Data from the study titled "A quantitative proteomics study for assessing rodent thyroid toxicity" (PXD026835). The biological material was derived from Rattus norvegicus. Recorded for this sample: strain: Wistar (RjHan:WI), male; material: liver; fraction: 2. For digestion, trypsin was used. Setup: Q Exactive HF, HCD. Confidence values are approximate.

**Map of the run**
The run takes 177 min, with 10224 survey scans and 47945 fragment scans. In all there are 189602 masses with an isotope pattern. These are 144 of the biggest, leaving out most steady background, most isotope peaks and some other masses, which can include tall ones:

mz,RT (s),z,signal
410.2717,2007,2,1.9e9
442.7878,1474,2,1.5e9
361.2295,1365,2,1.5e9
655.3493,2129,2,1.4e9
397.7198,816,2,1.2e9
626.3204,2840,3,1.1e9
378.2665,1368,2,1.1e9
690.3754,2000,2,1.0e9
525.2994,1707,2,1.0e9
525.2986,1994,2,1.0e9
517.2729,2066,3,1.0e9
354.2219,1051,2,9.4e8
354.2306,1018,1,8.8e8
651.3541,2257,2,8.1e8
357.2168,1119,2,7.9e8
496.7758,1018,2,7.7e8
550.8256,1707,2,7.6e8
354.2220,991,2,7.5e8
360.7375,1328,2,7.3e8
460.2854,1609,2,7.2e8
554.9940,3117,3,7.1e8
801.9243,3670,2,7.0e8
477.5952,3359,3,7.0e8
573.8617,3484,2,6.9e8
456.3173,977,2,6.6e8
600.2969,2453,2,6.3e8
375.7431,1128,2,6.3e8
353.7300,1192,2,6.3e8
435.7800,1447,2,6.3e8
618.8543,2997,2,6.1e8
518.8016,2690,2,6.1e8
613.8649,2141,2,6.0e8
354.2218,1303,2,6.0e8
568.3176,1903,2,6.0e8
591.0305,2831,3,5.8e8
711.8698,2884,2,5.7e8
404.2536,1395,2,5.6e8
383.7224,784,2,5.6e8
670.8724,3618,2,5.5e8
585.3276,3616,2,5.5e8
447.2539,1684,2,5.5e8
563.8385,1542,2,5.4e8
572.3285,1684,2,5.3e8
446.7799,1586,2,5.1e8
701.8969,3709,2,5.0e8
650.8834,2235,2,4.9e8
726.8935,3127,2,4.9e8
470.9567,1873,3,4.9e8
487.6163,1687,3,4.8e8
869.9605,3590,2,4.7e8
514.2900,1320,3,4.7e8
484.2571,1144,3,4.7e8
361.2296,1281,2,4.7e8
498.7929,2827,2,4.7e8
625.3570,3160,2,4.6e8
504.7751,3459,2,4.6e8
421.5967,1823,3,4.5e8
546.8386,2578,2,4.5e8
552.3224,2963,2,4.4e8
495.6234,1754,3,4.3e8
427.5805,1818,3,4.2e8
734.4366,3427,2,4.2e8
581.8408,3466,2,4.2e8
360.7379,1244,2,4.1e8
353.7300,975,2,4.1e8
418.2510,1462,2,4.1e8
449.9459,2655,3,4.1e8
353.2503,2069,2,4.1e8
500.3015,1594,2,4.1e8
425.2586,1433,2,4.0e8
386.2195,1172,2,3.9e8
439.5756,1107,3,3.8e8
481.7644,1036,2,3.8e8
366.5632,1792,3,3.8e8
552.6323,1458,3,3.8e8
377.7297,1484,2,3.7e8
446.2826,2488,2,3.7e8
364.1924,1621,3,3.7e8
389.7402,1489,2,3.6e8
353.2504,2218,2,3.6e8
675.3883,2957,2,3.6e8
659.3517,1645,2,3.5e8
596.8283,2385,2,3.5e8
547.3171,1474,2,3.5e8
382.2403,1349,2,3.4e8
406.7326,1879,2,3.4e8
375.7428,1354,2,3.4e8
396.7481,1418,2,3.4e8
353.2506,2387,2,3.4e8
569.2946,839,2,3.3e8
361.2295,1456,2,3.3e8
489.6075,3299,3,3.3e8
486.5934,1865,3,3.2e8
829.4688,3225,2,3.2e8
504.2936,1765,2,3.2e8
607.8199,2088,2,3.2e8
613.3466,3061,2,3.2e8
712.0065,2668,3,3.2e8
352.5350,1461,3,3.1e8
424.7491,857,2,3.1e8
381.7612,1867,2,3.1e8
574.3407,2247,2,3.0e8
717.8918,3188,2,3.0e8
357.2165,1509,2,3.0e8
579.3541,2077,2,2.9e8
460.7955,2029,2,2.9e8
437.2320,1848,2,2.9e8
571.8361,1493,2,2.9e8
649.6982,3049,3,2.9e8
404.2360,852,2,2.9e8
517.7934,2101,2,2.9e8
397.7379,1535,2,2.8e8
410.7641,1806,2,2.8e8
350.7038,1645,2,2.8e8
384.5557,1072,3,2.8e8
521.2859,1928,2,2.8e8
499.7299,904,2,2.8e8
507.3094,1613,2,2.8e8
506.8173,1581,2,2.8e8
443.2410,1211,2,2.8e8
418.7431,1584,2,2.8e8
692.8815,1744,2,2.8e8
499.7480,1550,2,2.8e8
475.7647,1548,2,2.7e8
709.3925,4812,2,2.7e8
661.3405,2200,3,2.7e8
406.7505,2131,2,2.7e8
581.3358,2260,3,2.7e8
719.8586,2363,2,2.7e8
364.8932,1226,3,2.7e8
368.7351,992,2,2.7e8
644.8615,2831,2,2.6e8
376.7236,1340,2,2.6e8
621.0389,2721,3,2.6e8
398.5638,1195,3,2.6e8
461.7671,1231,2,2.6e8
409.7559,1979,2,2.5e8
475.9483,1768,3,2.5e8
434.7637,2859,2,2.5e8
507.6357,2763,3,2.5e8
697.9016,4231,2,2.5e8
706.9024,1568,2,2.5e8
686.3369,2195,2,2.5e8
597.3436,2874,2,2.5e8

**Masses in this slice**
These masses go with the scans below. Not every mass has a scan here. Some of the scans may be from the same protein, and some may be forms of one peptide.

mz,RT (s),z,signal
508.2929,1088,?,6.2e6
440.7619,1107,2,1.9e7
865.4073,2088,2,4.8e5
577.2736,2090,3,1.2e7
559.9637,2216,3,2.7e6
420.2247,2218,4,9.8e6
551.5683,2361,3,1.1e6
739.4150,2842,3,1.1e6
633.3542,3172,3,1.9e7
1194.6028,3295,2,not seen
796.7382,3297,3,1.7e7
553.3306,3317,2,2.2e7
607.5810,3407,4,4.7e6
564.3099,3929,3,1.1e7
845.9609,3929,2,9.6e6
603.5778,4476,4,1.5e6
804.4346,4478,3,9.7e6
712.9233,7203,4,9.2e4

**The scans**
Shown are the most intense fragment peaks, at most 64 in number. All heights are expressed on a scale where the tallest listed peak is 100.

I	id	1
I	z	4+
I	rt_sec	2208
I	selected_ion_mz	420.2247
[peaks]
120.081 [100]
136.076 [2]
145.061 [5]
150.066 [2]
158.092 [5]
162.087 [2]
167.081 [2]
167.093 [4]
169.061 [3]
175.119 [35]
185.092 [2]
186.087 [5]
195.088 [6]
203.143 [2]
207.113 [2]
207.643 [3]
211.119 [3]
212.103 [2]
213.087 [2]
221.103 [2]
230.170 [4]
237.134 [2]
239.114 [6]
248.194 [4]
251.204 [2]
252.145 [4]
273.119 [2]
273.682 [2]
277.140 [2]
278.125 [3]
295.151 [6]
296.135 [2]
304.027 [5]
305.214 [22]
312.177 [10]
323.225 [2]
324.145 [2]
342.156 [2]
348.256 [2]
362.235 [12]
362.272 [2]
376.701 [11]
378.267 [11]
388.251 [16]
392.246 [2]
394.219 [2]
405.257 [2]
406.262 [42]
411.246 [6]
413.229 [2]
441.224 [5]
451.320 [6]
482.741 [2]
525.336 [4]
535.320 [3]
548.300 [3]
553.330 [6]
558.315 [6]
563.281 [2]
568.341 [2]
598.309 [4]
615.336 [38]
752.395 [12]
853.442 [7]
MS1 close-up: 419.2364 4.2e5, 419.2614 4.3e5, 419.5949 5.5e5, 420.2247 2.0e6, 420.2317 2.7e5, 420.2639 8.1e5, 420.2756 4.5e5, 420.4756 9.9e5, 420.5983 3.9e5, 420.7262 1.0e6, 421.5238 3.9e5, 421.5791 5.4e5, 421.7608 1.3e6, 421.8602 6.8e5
Fragment ions:
175.119: y_1
312.177: y_2
411.246: y_3
558.315: y_4
615.336: y_5
752.395: y_6
376.701: y_6^2
853.442: y_7
563.281: y_10^2
406.262: b_1
553.330: b_2
158.092: y_1-NH3
295.151: y_2-NH3
394.219: y_3-NH3
598.309: y_5-NH3
482.741: y_8-NH3^2
535.320: b_2-H2O
378.267: a_1
525.336: a_2
145.061: internal-SG
167.093: internal-HG-CO
186.087: internal-GQ
195.088: internal-HG
211.119: internal-TH-CO
221.103: internal-TH-H2O
237.134: internal-VH
239.114: internal-TH
273.119: internal-SGQ
278.125: internal-THG-H2O
296.135: internal-THG
342.156: internal-HGF
441.224: internal-HGFV
120.081: immonium F
305.214: whole tag
Peptide call: [+304.2071]-TFSGQTHGFVHR
Posterior probability: 99%
Next best: none
From: Carboxymethylenebutenolidase homolog (Cmbl, Q7TP52)

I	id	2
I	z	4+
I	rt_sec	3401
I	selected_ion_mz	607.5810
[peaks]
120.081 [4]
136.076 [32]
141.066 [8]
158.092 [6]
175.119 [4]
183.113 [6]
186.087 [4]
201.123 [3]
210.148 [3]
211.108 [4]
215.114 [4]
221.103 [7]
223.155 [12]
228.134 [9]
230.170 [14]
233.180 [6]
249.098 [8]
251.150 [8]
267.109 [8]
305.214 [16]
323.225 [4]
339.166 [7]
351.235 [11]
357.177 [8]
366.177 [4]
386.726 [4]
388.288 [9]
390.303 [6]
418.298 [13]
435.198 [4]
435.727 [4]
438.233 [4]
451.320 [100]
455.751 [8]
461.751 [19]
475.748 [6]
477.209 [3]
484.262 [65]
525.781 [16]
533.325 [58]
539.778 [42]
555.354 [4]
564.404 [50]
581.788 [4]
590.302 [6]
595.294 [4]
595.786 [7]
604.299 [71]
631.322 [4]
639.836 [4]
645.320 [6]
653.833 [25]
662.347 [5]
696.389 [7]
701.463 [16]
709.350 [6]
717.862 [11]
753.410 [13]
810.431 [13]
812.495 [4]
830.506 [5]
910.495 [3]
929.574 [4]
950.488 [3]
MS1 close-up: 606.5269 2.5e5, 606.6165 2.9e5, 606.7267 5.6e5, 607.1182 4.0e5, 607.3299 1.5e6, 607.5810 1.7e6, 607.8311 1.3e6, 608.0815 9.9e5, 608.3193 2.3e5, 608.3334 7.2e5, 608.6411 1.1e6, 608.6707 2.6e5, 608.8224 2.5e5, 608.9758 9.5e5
Fragment ions:
451.320: y_1
564.404: y_2
701.463: y_3
351.235: y_3^2
830.506: y_4
929.574: y_5
418.298: b_1
533.325: b_2
696.389: b_3
753.410: b_4
810.431: b_5
812.495: y_4-H2O
950.488: b_7-CH4SO
390.303: a_1
339.166: internal-QEV-H2O
357.177: internal-QEV
366.177: internal-VEH
136.076: immonium Y
305.214: whole tag
Peptide call: [+304.2071]-LDYGGM[+15.9949]GQEVQVEHIK[+304.2071]
Posterior probability: 90%
Next best: none
From: Carboxymethylenebutenolidase homolog (Cmbl, Q7TP52)

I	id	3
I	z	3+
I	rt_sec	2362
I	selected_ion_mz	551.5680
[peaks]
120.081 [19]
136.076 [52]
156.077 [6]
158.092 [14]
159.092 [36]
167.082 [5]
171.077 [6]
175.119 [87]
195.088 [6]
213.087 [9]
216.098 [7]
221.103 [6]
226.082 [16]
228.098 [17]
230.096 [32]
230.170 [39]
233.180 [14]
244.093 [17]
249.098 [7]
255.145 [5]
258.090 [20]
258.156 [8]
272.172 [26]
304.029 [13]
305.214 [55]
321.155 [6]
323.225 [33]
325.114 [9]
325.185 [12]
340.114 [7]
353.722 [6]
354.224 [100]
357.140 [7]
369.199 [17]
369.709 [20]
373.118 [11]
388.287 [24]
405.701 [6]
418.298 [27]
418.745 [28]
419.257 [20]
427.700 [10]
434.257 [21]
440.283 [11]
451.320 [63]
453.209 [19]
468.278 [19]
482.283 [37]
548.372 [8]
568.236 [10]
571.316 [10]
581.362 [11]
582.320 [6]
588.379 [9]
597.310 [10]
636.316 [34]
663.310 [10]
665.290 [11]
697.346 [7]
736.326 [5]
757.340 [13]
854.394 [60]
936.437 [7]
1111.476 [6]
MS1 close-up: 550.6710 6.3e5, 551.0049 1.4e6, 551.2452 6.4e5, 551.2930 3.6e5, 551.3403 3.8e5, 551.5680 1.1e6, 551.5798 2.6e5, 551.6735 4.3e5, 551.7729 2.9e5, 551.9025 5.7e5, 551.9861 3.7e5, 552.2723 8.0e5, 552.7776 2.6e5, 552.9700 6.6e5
Fragment ions:
175.119: y_1
369.199: y_3
482.283: y_4
597.310: y_5
757.340: y_6
854.394: y_7
427.700: y_7^2
1111.476: y_9
228.098: b_2
357.140: b_3
158.092: y_1-NH3
340.114: b_3-NH3
373.118: internal-PC[+57.0215]D
Peptide call: [+42.0106]-ANEANPC[+57.0215]PC[+57.0215]DIGHR
Posterior probability: 99%
Next best: none
From: Carboxymethylenebutenolidase homolog (Cmbl, Q7TP52)

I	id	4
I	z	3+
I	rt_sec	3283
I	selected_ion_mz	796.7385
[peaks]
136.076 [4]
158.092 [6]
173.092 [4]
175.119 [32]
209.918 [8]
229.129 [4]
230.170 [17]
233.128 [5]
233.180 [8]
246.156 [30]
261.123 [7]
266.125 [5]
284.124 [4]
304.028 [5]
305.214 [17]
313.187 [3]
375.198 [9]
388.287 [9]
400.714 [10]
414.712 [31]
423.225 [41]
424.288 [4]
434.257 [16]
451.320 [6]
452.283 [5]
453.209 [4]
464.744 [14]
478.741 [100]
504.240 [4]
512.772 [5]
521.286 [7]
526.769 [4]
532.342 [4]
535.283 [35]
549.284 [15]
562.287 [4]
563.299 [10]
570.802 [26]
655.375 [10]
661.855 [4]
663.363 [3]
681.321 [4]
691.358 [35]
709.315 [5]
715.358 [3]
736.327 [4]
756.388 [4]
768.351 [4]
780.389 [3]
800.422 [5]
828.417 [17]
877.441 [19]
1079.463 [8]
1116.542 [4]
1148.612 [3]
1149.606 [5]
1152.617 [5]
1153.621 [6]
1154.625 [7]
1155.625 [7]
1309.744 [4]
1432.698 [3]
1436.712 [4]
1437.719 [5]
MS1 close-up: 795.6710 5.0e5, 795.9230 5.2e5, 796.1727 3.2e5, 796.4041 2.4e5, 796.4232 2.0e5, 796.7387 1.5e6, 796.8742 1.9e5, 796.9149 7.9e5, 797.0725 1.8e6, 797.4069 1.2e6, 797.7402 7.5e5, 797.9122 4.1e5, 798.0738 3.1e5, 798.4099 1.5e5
Fragment ions:
175.119: y_1
246.156: y_2
375.198: y_3
504.240: y_4
780.389: y_6
877.441: y_7
1309.744: y_8
655.375: y_8^2
434.257: b_1
549.284: b_2
709.315: b_3
1079.463: b_7
756.388: b_8^2
158.092: y_1-NH3
229.129: y_2-NH3
521.286: a_2
681.321: a_3
284.124: internal-PAD
136.076: immonium Y
305.214: whole tag
Peptide call: [+304.2071]-EDC[+57.0215]SPADK[+304.2071]PYIEEAR
Posterior probability: 99%
Next best: none
From: Carboxymethylenebutenolidase homolog (Cmbl, Q7TP52)

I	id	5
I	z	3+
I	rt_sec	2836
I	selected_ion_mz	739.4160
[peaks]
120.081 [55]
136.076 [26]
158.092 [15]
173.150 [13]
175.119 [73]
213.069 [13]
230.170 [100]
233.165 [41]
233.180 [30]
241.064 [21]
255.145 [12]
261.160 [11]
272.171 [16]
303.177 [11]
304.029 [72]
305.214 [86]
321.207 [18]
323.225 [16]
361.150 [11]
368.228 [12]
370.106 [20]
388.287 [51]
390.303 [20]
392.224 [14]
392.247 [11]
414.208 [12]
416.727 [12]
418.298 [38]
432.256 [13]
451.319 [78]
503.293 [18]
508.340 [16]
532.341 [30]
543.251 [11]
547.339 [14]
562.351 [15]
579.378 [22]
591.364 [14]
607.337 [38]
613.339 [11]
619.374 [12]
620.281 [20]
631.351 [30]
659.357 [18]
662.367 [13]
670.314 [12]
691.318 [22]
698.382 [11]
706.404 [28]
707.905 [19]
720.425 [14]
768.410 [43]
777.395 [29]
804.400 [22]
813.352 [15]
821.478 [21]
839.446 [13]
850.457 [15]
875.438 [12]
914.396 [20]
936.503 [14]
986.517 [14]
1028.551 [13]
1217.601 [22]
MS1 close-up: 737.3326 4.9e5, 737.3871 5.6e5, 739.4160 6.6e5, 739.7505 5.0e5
Fragment ions:
451.319: y_1
579.378: y_2
821.478: y_4
936.503: y_5
720.425: y_7^2
418.298: b_1
547.339: b_2
662.367: b_3
777.395: b_4
698.382: b_7^2
562.351: y_2-NH3
390.303: a_1
305.214: whole tag
Peptide call: [+304.2071]-LEDDAK[+304.2071]DNQQK[+304.2071]
Posterior probability: 99%
Next best: none
From: Cytoplasmic dynein 1 heavy chain 1 (Dync1h1, P38650)

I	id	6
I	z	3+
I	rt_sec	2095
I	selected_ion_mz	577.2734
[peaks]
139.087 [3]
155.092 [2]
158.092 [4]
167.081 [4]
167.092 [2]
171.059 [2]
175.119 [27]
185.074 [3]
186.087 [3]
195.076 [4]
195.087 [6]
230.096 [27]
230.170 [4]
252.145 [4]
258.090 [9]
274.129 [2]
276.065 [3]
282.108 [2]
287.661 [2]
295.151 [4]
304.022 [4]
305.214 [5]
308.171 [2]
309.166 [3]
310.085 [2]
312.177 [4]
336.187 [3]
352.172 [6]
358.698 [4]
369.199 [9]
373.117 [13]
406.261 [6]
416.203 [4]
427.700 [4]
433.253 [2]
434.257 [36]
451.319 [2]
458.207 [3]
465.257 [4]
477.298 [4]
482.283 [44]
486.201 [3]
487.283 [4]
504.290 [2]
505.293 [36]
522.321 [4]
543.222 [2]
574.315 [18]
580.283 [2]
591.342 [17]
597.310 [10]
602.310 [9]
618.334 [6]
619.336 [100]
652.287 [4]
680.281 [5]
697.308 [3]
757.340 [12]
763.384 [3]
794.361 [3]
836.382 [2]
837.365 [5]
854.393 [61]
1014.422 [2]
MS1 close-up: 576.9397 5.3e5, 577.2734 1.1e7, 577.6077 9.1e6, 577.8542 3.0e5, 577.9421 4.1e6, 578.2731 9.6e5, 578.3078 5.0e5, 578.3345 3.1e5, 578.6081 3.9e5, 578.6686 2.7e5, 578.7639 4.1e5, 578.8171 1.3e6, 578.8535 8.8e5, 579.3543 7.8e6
Relative to scan 3, the neutral mass is about 77.12 Da heavier. Shared peaks include scan 3's y_1, y_3, y_4, y_5, y_6, y_7 and y_7^2. Moved by the same mass: scan 3's b_3 to 434.257 (b_1 here).
Fragment ions:
175.119: y_1
312.177: y_2
369.199: y_3
482.283: y_4
597.310: y_5
757.340: y_6
854.393: y_7
427.700: y_7^2
1014.422: y_8
434.257: b_1
505.293: b_2
619.336: b_3
158.092: y_1-NH3
295.151: y_2-NH3
352.172: y_3-NH3
465.257: y_4-NH3
580.283: y_5-NH3
836.382: y_7-H2O
837.365: y_7-NH3
487.283: b_2-H2O
602.310: b_3-NH3
406.261: a_1
477.298: a_2
591.342: a_3
167.092: internal-GH-CO
186.087: internal-AN
195.087: internal-GH
230.096: internal-PC[+57.0215]-CO
258.090: internal-PC[+57.0215]
276.065: internal-C[+57.0215]D
308.171: internal-IGH
373.117: internal-PC[+57.0215]D
486.201: internal-PC[+57.0215]DI
543.222: internal-PC[+57.0215]DIG
680.281: internal-PC[+57.0215]DIGH
305.214: whole tag
Peptide call: [+304.2071]-EANPC[+57.0215]PC[+57.0215]DIGHR
Posterior probability: 99%
Next best: none
From: Carboxymethylenebutenolidase homolog (Cmbl, Q7TP52)

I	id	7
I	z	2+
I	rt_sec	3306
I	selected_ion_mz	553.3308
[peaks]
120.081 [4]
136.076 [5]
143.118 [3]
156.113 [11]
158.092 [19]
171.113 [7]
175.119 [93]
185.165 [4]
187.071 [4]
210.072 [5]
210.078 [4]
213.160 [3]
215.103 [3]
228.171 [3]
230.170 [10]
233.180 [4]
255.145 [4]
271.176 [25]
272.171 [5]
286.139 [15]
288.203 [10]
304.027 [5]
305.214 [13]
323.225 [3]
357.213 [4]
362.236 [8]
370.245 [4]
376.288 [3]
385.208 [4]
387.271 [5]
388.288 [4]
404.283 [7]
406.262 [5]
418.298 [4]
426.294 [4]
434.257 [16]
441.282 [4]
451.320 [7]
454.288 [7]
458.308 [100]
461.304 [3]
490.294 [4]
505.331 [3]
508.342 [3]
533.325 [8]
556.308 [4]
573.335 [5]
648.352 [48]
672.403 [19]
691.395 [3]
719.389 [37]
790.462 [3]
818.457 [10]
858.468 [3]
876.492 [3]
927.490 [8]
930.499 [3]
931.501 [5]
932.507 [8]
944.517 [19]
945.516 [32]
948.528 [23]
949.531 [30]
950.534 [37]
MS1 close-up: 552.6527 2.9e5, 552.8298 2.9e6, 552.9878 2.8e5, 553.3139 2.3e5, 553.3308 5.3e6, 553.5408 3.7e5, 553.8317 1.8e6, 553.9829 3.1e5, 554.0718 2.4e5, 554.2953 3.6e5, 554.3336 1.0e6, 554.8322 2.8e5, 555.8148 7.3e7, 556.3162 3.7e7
Fragment ions:
175.119: y_1
288.203: y_2
387.271: y_3
458.308: y_4
573.335: y_5
672.403: y_6
434.257: b_1
533.325: b_2
648.352: b_3
719.389: b_4
818.457: b_5
158.092: y_1-NH3
271.176: y_2-NH3
370.245: y_3-NH3
441.282: y_4-NH3
556.308: y_5-NH3
406.262: a_1
505.331: a_2
691.395: a_4
790.462: a_5
143.118: internal-AV-CO
171.113: internal-AV
185.165: internal-VL-CO
187.071: internal-DA
213.160: internal-VL
215.103: internal-VD
286.139: internal-VDA
385.208: internal-VDAV
305.214: whole tag
Peptide call: [+304.2071]-EVDAVLR
Posterior probability: 99%
Next best: none
From: Carboxymethylenebutenolidase homolog (Cmbl, Q7TP52)

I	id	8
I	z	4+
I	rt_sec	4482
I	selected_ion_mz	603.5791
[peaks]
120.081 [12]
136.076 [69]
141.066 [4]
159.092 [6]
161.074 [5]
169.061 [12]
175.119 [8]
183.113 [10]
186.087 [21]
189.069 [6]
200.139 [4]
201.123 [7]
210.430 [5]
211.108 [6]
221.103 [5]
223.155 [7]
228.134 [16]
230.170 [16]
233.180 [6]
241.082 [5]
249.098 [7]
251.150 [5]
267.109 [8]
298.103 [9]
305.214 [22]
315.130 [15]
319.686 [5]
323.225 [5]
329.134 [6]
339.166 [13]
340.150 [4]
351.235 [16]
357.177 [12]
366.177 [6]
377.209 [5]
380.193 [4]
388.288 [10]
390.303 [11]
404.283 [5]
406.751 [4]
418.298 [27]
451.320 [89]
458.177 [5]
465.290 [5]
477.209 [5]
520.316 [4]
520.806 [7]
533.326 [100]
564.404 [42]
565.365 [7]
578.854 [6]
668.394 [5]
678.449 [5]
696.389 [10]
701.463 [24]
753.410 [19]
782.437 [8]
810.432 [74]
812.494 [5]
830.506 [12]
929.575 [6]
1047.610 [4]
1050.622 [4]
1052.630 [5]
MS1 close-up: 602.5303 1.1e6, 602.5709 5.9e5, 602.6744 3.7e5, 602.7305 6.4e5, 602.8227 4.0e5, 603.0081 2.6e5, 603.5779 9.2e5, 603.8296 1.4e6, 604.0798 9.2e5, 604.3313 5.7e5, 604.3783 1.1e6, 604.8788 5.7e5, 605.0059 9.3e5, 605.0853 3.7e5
Against scan 2, this peptide measures about 16.01 Da lighter. The peaks in common include that scan's b_4, b_5, y_1, y_2, y_3, y_3^2, y_4 and y_5.
Fragment ions:
451.320: y_1
564.404: y_2
701.463: y_3
351.235: y_3^2
830.506: y_4
929.575: y_5
465.290: y_5^2
578.854: y_7^2
418.298: b_1
533.326: b_2
696.389: b_3
753.410: b_4
810.432: b_5
812.494: y_4-H2O
406.751: y_4-H2O^2
520.316: y_6-H2O^2
520.806: y_6-NH3^2
390.303: a_1
668.394: a_3
782.437: a_5
161.074: internal-GM-CO
186.087: internal-GQ
189.069: internal-GM
200.139: internal-VQ-CO
223.155: internal-HI-CO
228.134: internal-VQ
249.098: internal-EH-H2O
251.150: internal-HI
267.109: internal-EH
315.130: internal-GQE
339.166: internal-QEV-H2O
357.177: internal-QEV
366.177: internal-VEH
380.193: internal-EHI
136.076: immonium Y
305.214: whole tag
Peptide call: [+304.2071]-LDYGGMGQEVQVEHIK[+304.2071]
Posterior probability: 99%
Next best: none
From: Carboxymethylenebutenolidase homolog (Cmbl, Q7TP52)

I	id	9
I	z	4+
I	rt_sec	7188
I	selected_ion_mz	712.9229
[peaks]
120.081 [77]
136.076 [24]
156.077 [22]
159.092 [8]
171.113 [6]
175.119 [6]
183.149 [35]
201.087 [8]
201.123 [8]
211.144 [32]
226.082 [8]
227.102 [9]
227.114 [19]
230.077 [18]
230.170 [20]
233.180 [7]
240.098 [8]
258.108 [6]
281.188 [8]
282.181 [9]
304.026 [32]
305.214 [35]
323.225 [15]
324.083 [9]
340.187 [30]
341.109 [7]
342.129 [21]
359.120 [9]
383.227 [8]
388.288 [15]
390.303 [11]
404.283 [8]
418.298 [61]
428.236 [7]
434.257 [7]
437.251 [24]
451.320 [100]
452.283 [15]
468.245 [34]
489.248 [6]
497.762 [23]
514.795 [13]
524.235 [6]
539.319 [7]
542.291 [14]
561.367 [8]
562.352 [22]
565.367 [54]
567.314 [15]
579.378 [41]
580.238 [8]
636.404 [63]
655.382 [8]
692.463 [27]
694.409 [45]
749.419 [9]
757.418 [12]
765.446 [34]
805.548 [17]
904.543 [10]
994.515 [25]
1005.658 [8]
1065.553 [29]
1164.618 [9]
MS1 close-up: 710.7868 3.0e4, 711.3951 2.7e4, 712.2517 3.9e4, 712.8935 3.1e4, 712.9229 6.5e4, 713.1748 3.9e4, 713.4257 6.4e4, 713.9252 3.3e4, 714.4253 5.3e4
Fragment ions:
451.320: y_1
579.378: y_2
692.463: y_3
805.548: y_4
1005.658: y_6
418.298: b_1
565.367: b_2
636.404: b_3
765.446: b_4
994.515: b_6
1065.553: b_7
1164.618: b_8
561.367: y_2-H2O
562.352: y_2-NH3
390.303: a_1
171.113: internal-AV
183.149: internal-IP-CO
201.087: internal-AE
201.123: internal-SI
211.144: internal-IP
230.077: internal-ND
240.098: internal-EQ-H2O
258.108: internal-EQ
340.187: internal-PLE
341.109: internal-END-H2O
359.120: internal-END
468.245: internal-PLEQ
567.314: internal-PLEQV
120.081: immonium F
305.214: whole tag
Peptide call: [+304.2071]-IFAENDAVIPLEQVSILIQK[+304.2071]
Posterior probability: 99%
Next best: none
From: Carboxymethylenebutenolidase homolog (Cmbl, Q7TP52)

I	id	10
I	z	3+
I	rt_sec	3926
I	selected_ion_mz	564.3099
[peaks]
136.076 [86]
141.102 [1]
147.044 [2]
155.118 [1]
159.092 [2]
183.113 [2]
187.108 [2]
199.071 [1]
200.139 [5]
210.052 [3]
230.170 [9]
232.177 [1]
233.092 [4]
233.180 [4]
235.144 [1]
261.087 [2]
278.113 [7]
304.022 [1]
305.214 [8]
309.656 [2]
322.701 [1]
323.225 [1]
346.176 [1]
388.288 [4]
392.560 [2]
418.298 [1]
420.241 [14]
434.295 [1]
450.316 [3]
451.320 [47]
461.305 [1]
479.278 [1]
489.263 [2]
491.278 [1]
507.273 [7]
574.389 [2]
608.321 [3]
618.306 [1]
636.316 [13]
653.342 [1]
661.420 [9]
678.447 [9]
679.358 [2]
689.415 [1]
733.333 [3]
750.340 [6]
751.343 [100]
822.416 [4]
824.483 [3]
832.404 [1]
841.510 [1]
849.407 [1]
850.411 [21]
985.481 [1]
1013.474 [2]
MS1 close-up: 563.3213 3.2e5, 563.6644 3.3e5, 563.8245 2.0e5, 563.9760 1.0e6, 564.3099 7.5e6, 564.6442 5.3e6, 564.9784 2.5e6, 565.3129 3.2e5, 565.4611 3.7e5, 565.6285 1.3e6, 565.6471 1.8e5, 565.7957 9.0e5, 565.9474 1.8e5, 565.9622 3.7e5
Fragment ions:
451.320: y_1
678.447: y_3
841.510: y_4
420.241: b_1
507.273: b_2
636.316: b_3
751.343: b_4
850.411: b_5
1013.474: b_6
434.295: y_1-NH3
661.420: y_3-NH3
824.483: y_4-NH3
489.263: b_2-H2O
618.306: b_3-H2O
733.333: b_4-H2O
832.404: b_5-H2O
479.278: a_2
608.321: a_3
822.416: a_5
985.481: a_6
278.113: internal-YN
136.076: immonium Y
305.214: whole tag
Peptide call: [+304.2071]-DSEDVYNLK[+304.2071]
Posterior probability: 99%
Next best: none
From: Carboxymethylenebutenolidase homolog (Cmbl, Q7TP52)

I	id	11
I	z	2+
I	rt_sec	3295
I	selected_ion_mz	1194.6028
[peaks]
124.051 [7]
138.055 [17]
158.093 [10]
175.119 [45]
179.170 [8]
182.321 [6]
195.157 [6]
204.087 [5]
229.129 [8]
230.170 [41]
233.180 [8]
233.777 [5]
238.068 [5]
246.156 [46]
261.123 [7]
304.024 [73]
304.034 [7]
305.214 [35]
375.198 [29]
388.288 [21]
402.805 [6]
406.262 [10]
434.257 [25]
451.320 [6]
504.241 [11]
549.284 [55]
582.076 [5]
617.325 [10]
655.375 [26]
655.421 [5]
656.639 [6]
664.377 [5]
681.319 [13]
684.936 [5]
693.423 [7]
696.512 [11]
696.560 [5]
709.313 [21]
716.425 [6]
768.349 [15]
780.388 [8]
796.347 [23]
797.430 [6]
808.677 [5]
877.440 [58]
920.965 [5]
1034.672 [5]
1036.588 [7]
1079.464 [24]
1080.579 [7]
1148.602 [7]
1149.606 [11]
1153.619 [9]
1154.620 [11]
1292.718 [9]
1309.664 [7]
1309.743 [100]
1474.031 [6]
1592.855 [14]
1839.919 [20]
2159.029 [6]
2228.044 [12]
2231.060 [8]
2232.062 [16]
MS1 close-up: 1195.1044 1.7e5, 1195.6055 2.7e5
The same neutral mass as scan 4, in a different charge state and at about the same time. Shared peaks include scan 4's y_1, y_2, y_3, y_4, y_6, y_7, y_8 and y_8^2.
Fragment ions:
175.119: y_1
246.156: y_2
375.198: y_3
504.241: y_4
617.325: y_5
780.388: y_6
877.440: y_7
1309.743: y_8
655.375: y_8^2
1592.855: y_11
1839.919: y_13
434.257: b_1
549.284: b_2
709.313: b_3
796.347: b_4
1079.464: b_7
158.093: y_1-NH3
229.129: y_2-NH3
1292.718: y_8-NH3
406.262: a_1
681.319: a_3
768.349: a_4
261.123: internal-PY
693.423: internal-K[+304.2071]PY
716.425: internal-PADK[+304.2071]
305.214: whole tag
Peptide call: [+304.2071]-EDC[+57.0215]SPADK[+304.2071]PYIEEAR
Posterior probability: 99%
Next best: none
From: Carboxymethylenebutenolidase homolog (Cmbl, Q7TP52)

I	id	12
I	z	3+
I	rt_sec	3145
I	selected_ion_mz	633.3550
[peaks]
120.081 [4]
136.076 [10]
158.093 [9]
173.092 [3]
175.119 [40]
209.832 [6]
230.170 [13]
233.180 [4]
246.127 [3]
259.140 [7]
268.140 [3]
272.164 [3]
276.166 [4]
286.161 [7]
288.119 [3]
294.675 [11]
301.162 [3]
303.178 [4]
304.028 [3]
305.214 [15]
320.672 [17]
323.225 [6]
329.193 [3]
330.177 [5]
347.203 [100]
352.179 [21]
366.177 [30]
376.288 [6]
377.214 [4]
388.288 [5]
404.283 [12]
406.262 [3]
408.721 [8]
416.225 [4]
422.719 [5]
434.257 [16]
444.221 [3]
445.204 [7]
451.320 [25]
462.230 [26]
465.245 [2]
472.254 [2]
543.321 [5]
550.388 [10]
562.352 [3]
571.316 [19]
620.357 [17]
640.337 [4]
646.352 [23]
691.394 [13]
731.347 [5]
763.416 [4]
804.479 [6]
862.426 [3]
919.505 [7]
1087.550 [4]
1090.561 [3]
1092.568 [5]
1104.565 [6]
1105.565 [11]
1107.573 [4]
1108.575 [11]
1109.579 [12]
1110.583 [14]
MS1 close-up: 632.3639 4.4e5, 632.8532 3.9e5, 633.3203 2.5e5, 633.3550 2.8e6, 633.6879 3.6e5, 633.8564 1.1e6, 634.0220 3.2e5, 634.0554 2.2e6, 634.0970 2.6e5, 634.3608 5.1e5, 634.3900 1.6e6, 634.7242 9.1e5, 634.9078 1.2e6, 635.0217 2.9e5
Fragment ions:
451.320: y_1
550.388: y_2
434.257: b_1
571.316: b_2
286.161: b_2^2
731.347: b_3
366.177: b_3^2
422.719: b_4^2
472.254: b_5^2
406.262: a_1
543.321: a_2
136.076: immonium Y
305.214: whole tag
Peptide call: [+304.2071]-EHC[+57.0215]IVNYQVK[+304.2071]
Posterior probability: 99%
Next best: none
From: Carboxymethylenebutenolidase homolog (Cmbl, Q7TP52)

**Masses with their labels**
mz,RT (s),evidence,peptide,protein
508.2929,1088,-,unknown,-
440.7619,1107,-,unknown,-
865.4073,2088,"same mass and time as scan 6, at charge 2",[+304.2071]-EANPC[+57.0215]PC[+57.0215]DIGHR,Cmbl
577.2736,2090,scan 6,[+304.2071]-EANPC[+57.0215]PC[+57.0215]DIGHR,Cmbl
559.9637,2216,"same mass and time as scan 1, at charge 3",[+304.2071]-TFSGQTHGFVHR,Cmbl
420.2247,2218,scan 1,[+304.2071]-TFSGQTHGFVHR,Cmbl
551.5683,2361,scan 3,[+42.0106]-ANEANPC[+57.0215]PC[+57.0215]DIGHR,Cmbl
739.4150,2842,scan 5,[+304.2071]-LEDDAK[+304.2071]DNQQK[+304.2071],Dync1h1
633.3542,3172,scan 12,[+304.2071]-EHC[+57.0215]IVNYQVK[+304.2071],Cmbl
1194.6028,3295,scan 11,[+304.2071]-EDC[+57.0215]SPADK[+304.2071]PYIEEAR,Cmbl
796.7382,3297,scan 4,[+304.2071]-EDC[+57.0215]SPADK[+304.2071]PYIEEAR,Cmbl
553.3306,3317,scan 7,[+304.2071]-EVDAVLR,Cmbl
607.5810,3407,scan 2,[+304.2071]-LDYGGM[+15.9949]GQEVQVEHIK[+304.2071],Cmbl
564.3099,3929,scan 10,[+304.2071]-DSEDVYNLK[+304.2071],Cmbl
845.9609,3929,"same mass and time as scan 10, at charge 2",[+304.2071]-DSEDVYNLK[+304.2071],Cmbl
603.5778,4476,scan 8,[+304.2071]-LDYGGMGQEVQVEHIK[+304.2071],Cmbl
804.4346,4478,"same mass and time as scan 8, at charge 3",[+304.2071]-LDYGGMGQEVQVEHIK[+304.2071],Cmbl
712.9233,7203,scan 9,[+304.2071]-IFAENDAVIPLEQVSILIQK[+304.2071],Cmbl

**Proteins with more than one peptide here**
- Scans 1, 2, 3, 4, 6, 7, 8, 9, 10, 11 and 12: 9 peptides of Carboxymethylenebutenolidase homolog (Cmbl, Q7TP52). These scans cover residues 2-31, 109-115, 160-168, 174-193, 196-217 and 220-234 of its 245 residues.